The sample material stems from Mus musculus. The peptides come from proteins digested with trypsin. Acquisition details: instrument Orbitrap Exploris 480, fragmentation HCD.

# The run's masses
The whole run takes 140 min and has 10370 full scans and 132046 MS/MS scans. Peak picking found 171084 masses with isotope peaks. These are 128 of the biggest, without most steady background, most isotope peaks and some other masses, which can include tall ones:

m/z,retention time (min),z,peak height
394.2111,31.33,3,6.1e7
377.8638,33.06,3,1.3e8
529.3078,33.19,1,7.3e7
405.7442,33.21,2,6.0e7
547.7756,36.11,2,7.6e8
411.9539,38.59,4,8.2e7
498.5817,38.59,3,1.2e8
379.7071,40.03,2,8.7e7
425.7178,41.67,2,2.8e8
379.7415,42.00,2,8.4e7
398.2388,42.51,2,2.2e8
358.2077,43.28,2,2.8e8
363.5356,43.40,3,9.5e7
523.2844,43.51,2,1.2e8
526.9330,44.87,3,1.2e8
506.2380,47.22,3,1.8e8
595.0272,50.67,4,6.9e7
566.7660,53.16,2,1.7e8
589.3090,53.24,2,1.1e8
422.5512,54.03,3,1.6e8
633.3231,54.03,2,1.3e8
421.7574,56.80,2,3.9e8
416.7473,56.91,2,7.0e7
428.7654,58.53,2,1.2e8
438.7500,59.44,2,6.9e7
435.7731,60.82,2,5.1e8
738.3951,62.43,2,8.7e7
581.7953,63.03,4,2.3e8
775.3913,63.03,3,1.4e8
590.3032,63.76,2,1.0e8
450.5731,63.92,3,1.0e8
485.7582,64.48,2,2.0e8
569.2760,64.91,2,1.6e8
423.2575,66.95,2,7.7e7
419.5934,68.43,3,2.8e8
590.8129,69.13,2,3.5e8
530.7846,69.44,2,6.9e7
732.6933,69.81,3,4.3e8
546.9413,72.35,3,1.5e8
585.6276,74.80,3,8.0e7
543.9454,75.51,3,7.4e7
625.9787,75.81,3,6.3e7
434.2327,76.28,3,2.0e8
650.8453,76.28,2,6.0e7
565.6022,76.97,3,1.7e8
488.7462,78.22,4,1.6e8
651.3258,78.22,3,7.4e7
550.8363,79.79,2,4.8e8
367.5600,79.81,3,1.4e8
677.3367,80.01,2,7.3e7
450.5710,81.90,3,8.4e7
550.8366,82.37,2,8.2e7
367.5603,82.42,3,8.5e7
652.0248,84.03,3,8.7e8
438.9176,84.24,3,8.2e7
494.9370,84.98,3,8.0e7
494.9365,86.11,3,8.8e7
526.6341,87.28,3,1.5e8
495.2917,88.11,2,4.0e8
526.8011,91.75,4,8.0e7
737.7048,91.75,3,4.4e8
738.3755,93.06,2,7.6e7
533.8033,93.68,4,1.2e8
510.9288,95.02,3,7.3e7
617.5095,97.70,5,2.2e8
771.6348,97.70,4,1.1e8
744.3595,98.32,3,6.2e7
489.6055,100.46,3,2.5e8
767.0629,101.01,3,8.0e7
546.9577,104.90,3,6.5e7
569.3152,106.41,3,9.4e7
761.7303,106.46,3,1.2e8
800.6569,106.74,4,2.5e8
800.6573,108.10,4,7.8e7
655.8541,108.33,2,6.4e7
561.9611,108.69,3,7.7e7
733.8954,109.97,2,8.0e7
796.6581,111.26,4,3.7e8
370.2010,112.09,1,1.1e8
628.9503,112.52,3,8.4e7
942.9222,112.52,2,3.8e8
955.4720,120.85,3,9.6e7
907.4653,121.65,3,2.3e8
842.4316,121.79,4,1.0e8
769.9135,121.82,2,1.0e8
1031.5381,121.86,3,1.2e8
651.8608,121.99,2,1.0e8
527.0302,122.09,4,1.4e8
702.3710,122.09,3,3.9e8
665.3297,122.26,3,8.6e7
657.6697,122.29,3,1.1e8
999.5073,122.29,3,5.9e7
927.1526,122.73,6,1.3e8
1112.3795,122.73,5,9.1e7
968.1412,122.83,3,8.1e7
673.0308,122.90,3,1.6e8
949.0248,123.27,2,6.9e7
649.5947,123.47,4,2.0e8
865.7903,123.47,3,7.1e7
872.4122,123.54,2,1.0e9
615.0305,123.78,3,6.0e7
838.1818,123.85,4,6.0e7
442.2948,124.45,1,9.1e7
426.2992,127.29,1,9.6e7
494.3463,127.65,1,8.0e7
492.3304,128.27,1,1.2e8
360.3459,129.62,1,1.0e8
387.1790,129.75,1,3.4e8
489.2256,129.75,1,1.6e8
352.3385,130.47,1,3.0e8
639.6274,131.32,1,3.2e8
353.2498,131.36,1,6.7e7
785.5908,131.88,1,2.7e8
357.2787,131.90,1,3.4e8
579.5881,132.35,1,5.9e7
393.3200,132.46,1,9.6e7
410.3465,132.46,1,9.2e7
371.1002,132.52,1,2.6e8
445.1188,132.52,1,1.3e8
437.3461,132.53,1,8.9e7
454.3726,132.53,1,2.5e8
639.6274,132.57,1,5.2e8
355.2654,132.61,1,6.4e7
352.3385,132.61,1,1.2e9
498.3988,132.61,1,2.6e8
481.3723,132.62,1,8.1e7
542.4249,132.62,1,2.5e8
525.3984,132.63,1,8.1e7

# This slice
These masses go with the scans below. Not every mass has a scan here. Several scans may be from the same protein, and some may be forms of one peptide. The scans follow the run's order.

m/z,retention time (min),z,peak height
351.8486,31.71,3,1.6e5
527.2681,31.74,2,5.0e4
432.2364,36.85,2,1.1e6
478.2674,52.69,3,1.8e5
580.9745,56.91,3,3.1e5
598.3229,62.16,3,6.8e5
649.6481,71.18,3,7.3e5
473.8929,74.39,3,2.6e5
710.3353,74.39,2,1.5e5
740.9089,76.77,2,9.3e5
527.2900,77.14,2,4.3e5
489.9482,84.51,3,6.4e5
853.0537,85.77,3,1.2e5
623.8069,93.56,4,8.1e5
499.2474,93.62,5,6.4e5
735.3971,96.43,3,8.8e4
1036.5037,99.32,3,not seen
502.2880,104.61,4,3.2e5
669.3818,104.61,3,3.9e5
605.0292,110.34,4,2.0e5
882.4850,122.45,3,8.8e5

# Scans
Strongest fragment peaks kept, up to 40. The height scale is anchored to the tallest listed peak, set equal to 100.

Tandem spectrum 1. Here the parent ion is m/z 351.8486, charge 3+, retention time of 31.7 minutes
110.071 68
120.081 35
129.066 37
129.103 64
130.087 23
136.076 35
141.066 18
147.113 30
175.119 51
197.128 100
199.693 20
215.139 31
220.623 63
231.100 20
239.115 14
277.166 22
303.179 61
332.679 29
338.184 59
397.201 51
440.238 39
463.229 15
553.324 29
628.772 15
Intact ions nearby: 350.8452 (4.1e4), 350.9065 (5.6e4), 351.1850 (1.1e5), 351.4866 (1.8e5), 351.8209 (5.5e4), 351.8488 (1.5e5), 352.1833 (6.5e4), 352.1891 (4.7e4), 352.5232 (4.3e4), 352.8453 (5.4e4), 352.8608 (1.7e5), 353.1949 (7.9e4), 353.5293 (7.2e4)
Annotated peaks: 175.119 [y1], 303.179 [y2], 440.238 [y3], 220.623 [y3++], 553.324 [y4], 277.166 [y4++], 332.679 [y5-H2O++], 397.201 [y6-H2O++], 215.139 [a2], 110.071 [imm. H]
Putative peptide: EIEELHQR (high)
Protein: Serine/threonine-protein kinase 3 (Stk3, Q9JI10)

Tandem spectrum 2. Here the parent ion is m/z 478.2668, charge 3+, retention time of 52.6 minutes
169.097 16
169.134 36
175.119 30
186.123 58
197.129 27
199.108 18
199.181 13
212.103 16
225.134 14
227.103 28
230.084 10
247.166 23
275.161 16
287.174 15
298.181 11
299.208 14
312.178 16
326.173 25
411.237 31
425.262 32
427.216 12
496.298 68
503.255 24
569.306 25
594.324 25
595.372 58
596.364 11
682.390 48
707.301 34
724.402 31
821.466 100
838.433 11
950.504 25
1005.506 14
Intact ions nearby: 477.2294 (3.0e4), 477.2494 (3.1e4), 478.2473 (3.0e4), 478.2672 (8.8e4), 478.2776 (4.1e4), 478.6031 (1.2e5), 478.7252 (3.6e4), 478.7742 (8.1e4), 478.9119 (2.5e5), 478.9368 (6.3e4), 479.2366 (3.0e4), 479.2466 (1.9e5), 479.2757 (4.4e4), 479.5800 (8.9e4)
Annotated peaks: 175.119 [y1], 312.178 [y2], 425.262 [y3], 496.298 [y4], 595.372 [y5], 724.402 [y6], 821.466 [y7], 411.237 [y7++], 950.504 [y8], 186.123 [b2], 287.174 [b3], 838.433 [b8], 169.097 [b2-NH3], 594.324 [b6-H2O], 169.134 [PV-CO internal], 197.129 [PV internal], 199.108 [TP internal], 227.103 [EP internal], 326.173 [PVE internal], 427.216 [TPVE internal]
Putative peptide: GKTPVEPEVAIHR (very high)
Protein: Small ribosomal subunit protein uS10 (Rps20, P60867)

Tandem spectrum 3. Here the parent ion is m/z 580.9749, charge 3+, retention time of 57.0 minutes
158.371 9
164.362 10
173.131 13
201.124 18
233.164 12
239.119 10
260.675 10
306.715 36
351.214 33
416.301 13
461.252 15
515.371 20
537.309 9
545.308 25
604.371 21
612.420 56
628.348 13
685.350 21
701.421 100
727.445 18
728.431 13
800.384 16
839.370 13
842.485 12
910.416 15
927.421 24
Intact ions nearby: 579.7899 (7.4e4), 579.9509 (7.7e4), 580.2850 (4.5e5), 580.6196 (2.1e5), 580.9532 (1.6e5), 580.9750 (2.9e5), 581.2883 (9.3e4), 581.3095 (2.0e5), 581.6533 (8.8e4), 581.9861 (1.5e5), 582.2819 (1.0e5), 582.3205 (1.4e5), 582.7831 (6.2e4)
Annotated peaks: 604.371 [y6], 701.421 [y7], 351.214 [y7++], 927.421 [b9]
Putative peptide: NGPSDQKEALPTGVTVK (low)
Protein: Nuclear factor of activated T-cells, cytoplasmic 2 (Nfatc2, Q60591), if the peptide is right

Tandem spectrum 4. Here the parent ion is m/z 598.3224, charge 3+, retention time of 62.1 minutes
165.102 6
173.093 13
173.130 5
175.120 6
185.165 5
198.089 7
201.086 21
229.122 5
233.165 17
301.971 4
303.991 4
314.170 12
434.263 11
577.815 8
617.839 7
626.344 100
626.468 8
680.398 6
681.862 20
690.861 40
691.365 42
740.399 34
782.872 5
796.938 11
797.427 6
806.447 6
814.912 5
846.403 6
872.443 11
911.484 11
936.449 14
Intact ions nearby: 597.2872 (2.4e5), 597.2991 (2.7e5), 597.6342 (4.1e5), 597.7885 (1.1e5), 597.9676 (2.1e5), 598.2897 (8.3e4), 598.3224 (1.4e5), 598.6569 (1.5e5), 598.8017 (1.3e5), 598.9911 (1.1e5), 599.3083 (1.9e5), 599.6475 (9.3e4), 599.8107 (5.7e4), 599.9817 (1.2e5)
Annotated peaks: 175.120 [y1], 434.263 [y8++], 577.815 [y11++], 626.344 [y12++], 690.861 [y13++], 740.399 [y14++], 796.938 [y15++], 201.086 [b2], 314.170 [b3], 617.839 [y12-NH3++], 681.862 [y13-H2O++], 173.093 [a2], 691.365 [y13++ isotope]
Putative peptide: EALVEPASESPRPALAR (high)
Protein: Na(+)/H(+) exchange regulatory cofactor NHE-RF1 (Nherf1, P70441)

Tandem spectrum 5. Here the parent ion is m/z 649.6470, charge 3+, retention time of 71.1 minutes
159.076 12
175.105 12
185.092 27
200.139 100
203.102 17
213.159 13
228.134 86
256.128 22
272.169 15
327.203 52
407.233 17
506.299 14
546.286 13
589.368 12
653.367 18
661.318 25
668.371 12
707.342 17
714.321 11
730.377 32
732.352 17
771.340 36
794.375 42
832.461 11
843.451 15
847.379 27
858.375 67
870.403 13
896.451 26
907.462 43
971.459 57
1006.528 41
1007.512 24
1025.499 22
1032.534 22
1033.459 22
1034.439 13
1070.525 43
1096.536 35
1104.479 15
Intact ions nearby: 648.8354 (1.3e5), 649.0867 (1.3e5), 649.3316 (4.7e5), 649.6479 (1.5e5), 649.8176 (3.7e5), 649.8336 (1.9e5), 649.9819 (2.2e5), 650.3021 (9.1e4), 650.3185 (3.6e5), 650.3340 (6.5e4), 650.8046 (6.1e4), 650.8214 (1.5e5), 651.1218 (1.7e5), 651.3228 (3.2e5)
Annotated peaks: 546.286 [y4], 661.318 [y5], 732.352 [y6], 847.379 [y7], 1033.459 [y9], 1104.479 [y10], 200.139 [b2], 730.377 [b8], 843.451 [b9]
Putative peptide: KAEATASALADADADLEER (high)
Protein: Charged multivesicular body protein 2a (Chmp2a, Q9DB34)
Probably co-isolated: NIVLSGGSTM[Oxidation]FR, charge 2, m/z 649.33; its peaks: 228.134 [b2], 327.203 [b3], 714.321 [y6], 771.340 [y7], 858.375 [y8], 971.459 [y9], 1070.525 [y10]

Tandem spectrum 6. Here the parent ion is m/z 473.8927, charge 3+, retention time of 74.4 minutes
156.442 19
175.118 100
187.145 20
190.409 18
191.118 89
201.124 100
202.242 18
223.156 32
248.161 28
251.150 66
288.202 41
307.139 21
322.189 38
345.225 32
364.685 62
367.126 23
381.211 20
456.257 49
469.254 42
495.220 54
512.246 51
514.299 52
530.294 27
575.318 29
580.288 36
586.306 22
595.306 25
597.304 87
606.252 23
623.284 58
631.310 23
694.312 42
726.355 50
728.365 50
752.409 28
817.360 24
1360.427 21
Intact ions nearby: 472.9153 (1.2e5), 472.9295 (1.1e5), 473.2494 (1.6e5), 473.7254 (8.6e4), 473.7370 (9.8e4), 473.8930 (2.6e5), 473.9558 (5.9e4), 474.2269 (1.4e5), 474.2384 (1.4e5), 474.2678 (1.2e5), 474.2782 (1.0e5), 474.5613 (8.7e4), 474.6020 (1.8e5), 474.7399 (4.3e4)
Annotated peaks: 175.118 [y1], 322.189 [y2], 469.254 [y3], 597.304 [y4], 726.355 [y5], 251.150 [b2], 495.220 [b4], 623.284 [b5], 694.312 [b6], 580.288 [y4-NH3], 606.252 [b5-NH3], 223.156 [a2]
Putative peptide: HIEDQAEQFFR (very high)
Protein: GPI-anchor transamidase (Pigk, Q9CXY9)

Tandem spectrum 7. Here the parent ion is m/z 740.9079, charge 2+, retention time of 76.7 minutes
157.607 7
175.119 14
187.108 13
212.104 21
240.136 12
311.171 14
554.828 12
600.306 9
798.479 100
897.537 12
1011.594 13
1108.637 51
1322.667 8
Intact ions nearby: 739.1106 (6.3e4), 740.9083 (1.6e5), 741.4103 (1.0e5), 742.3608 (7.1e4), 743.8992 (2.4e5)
Annotated peaks: 175.119 [y1], 798.479 [y7], 1011.594 [y9], 1108.637 [y10], 554.828 [y10++], 187.108 [b2], 240.136 [b3-H2O], 212.104 [PN internal], 311.171 [PNV internal]
Putative peptide: VSADPNVPNVIVTR (high)
Protein: Rho GDP-dissociation inhibitor 1 (Arhgdia, Q99PT1)

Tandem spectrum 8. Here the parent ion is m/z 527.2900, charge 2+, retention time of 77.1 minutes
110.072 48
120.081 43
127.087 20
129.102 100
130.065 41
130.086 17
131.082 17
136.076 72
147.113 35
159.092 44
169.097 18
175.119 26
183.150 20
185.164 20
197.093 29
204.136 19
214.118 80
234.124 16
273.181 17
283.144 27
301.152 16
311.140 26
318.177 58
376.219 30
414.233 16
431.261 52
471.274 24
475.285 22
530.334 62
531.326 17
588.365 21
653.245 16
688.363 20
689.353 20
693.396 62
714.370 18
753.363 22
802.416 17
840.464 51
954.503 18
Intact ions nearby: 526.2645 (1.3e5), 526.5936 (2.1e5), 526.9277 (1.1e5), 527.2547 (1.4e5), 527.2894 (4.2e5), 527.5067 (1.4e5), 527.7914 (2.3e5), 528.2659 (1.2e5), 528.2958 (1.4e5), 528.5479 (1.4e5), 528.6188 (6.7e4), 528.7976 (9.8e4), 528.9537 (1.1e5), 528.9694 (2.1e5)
Annotated peaks: 147.113 [y1], 204.136 [y2], 318.177 [y3], 431.261 [y4], 530.334 [y5], 693.396 [y6], 840.464 [y7], 954.503 [y8], 214.118 [b2], 129.102 [y1-H2O], 130.086 [y1-NH3], 301.152 [y3-NH3], 414.233 [y4-NH3], 197.093 [b2-NH3], 283.144 [FY-CO internal], 311.140 [FY internal], 120.081 [imm. F], 136.076 [imm. Y]
Putative peptide: VNFYVINGK (very high)
Protein: Nuclear factor of activated T-cells, cytoplasmic 2 (Nfatc2, Q60591)

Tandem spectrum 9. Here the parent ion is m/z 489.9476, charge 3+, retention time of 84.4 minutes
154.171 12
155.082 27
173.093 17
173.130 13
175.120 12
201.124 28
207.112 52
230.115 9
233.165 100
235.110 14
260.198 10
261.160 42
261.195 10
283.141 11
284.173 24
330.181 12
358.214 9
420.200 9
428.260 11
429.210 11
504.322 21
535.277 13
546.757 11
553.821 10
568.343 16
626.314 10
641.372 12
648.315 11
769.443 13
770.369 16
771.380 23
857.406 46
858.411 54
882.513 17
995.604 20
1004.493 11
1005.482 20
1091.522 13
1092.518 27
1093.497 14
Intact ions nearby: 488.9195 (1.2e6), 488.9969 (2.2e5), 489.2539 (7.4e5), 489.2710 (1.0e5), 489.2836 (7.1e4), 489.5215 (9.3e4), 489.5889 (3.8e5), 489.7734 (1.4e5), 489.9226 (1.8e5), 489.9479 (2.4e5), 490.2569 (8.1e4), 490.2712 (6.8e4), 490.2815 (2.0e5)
Annotated peaks: 260.198 [y2], 504.322 [y4], 641.372 [y5], 769.443 [y6], 882.513 [y7], 995.604 [y8], 173.093 [b2], 553.821 [y9-NH3++], 155.082 [b2-H2O]
Putative peptide: ATATQLLQHPFIK (very high)
Protein: Serine/threonine-protein kinase 3 (Stk3, Q9JI10)

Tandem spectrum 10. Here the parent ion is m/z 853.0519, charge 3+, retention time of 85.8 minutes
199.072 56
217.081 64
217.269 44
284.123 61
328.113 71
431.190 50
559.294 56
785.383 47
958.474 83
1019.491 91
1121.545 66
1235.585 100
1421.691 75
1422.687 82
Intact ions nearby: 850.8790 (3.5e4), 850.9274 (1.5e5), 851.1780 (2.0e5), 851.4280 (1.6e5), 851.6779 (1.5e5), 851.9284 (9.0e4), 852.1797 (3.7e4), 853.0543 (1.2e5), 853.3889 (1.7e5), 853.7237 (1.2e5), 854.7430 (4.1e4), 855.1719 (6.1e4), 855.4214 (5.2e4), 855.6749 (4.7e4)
Annotated peaks: 559.294 [y4], 958.474 [y8], 1121.545 [y9], 1235.585 [y10], 1421.691 [y12], 1019.491 [y18++], 217.081 [b2], 199.072 [b2-H2O], 328.113 [b3-H2O], 284.123 [PGE internal], 431.190 [PGEF internal], 1422.687 [y12 isotope]
Putative peptide: ESESSPGEFSVSVNYGDQVQHFK (high)
Protein: GRB2-related adapter protein (Grap, Q9CX99)

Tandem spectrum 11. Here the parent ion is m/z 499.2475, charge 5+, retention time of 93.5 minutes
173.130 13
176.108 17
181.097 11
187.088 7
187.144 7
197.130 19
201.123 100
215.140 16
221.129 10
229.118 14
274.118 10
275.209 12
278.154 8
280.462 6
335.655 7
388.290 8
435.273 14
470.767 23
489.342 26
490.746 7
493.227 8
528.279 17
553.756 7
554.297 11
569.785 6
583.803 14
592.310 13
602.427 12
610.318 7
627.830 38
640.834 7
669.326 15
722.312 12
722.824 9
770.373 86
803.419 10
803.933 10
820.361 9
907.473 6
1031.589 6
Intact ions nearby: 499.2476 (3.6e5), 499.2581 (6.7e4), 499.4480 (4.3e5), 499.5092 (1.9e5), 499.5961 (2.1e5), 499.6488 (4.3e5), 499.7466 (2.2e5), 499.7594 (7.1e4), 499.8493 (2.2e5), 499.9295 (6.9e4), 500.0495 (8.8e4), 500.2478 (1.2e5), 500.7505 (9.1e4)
Annotated peaks: 275.209 [y2], 388.290 [y3], 489.342 [y4], 602.427 [y5], 1031.589 [y8], 722.312 [b6], 221.129 [a2]
Putative peptide: FTDDDKTDHLSWEWNLTIKK (high)
Protein: Rho GDP-dissociation inhibitor 1 (Arhgdia, Q99PT1)

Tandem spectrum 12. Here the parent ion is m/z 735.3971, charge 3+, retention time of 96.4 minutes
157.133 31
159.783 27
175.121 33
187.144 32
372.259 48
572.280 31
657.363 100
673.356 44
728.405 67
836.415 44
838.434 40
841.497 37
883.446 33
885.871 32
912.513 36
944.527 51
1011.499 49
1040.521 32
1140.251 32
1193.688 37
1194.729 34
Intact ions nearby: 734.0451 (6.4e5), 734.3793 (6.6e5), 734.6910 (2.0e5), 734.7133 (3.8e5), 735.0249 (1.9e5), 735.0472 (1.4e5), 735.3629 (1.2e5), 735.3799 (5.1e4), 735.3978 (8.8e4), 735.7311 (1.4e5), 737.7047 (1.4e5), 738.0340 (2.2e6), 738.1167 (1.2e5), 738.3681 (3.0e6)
Annotated peaks: 175.121 [y1], 657.363 [y7], 728.405 [y8], 841.497 [y9], 912.513 [y10], 1193.688 [y13], 1011.499 [b10], 673.356 [b14-H2O++]
Putative peptide: GRDAGLSPEQPALALAGVAASPR (high)
Protein: Nuclear factor of activated T-cells, cytoplasmic 2 (Nfatc2, Q60591)

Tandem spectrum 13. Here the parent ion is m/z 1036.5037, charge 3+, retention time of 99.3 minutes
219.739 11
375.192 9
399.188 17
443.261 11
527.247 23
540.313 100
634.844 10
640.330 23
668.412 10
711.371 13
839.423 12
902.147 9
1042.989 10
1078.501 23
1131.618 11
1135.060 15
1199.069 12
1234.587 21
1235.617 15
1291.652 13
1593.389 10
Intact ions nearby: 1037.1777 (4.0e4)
Annotated peaks: 443.261 [y4], 540.313 [y5], 668.412 [y6], 1131.618 [y10], 634.844 [y11++], 1042.989 [y18++], 1078.501 [y19++], 1135.060 [y20++], 1199.069 [y21++], 1234.587 [y22++], 399.188 [b4], 527.247 [b5], 640.330 [b6], 711.371 [b7], 839.423 [b8]
Putative peptide: PTAEQLAQIAAENEEDEHSVNYKPPAQK (high)
Protein: Rho GDP-dissociation inhibitor 1 (Arhgdia, Q99PT1)

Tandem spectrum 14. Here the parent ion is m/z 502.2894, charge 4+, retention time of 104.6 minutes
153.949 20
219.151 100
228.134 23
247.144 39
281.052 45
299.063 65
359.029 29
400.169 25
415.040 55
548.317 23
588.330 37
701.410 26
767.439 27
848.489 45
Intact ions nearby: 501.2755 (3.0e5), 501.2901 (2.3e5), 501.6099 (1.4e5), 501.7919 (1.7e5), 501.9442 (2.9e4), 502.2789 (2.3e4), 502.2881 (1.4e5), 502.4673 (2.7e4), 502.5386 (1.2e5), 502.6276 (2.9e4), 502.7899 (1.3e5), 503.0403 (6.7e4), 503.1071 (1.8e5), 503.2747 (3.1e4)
Annotated peaks: 588.330 [y5], 701.410 [y6], 848.489 [y7], 247.144 [b2], 219.151 [a2], 228.134 [VQ internal]
Putative peptide: VFVQKEIADKFINEVVK (high)
Protein: 4-trimethylaminobutyraldehyde dehydrogenase (Aldh9a1, Q9JLJ2)

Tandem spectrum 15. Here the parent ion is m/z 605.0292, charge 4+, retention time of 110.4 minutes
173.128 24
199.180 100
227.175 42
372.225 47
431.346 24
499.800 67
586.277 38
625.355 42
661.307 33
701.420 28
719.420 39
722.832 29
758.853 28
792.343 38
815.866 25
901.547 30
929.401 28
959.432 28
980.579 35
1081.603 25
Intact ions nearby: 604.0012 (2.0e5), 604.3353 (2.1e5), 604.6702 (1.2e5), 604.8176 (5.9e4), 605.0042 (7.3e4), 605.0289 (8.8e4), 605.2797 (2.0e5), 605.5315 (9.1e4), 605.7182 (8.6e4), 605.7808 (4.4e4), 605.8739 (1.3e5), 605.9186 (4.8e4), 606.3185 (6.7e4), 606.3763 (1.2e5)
Annotated peaks: 661.307 [y5], 792.343 [y6], 929.401 [y7], 586.277 [y9++], 722.832 [y11++], 815.866 [y13++], 959.432 [y16++]
Putative peptide: NGQTVSSLDASWLEHMSDHFR (high)
Protein: Raftlin (Rftn1, Q6A0D4)

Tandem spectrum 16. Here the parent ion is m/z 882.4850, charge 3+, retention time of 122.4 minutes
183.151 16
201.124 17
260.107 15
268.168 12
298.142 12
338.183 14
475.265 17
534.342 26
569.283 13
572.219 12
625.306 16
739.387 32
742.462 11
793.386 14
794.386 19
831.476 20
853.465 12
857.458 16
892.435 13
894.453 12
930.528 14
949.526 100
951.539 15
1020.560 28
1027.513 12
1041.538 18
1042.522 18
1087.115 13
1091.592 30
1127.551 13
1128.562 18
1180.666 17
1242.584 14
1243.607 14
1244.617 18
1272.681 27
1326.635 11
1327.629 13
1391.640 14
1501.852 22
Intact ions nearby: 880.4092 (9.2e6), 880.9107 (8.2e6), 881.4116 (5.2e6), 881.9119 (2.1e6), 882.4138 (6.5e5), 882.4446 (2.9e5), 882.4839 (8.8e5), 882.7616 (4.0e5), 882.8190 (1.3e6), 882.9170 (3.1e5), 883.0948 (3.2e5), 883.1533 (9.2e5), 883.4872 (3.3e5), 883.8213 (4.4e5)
Annotated peaks: 569.283 [y5], 739.387 [y7], 949.526 [y9], 475.265 [y9++], 1020.560 [y10], 1091.592 [y11], 1501.852 [y15], 201.124 [b2], 268.168 [PGL internal]
Putative peptide: SLSPGLLGYQQPSLLAAPLGLADAHR (high)
Protein: Nuclear factor of activated T-cells, cytoplasmic 2 (Nfatc2, Q60591)

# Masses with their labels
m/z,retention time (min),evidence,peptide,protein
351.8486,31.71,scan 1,EIEELHQR,Stk3
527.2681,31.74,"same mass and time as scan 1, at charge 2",EIEELHQR,Stk3
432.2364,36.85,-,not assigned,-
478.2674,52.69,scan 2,GKTPVEPEVAIHR,Rps20
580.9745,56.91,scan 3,NGPSDQKEALPTGVTVK (uncertain),"Nfatc2, if the peptide is right"
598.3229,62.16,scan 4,EALVEPASESPRPALAR,Nherf1
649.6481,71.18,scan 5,KAEATASALADADADLEER,Chmp2a
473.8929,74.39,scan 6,HIEDQAEQFFR,Pigk
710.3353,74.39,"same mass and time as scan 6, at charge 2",HIEDQAEQFFR,Pigk
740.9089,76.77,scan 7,VSADPNVPNVIVTR,Arhgdia
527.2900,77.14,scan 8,VNFYVINGK,Nfatc2
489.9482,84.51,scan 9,ATATQLLQHPFIK,Stk3
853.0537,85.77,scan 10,ESESSPGEFSVSVNYGDQVQHFK,Grap
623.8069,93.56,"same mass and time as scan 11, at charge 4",FTDDDKTDHLSWEWNLTIKK,Arhgdia
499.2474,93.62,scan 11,FTDDDKTDHLSWEWNLTIKK,Arhgdia
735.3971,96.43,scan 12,GRDAGLSPEQPALALAGVAASPR,Nfatc2
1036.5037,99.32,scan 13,PTAEQLAQIAAENEEDEHSVNYKPPAQK,Arhgdia
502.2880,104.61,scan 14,VFVQKEIADKFINEVVK,Aldh9a1
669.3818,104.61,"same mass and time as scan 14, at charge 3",VFVQKEIADKFINEVVK,Aldh9a1
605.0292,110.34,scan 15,NGQTVSSLDASWLEHMSDHFR,Rftn1
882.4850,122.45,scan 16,SLSPGLLGYQQPSLLAAPLGLADAHR,Nfatc2

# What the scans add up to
- Scans 1 and 9: 2 peptides of Serine/threonine-protein kinase 3 (Stk3, Q9JI10). These scans cover residues 267-279 and 468-475 of its 497 residues.
- Scans 7, 11 and 13: 3 peptides of Rho GDP-dissociation inhibitor 1 (Arhgdia, Q99PT1). These scans cover residues 6-33, 61-74 and 181-200 of its 204 residues.
- Scans 8, 12 and 16: 3 peptides of Nuclear factor of activated T-cells, cytoplasmic 2 (Nfatc2, Q60591). These scans cover residues 130-152, 658-666 and 759-784 of its 927 residues. Scan 3 may belong here too.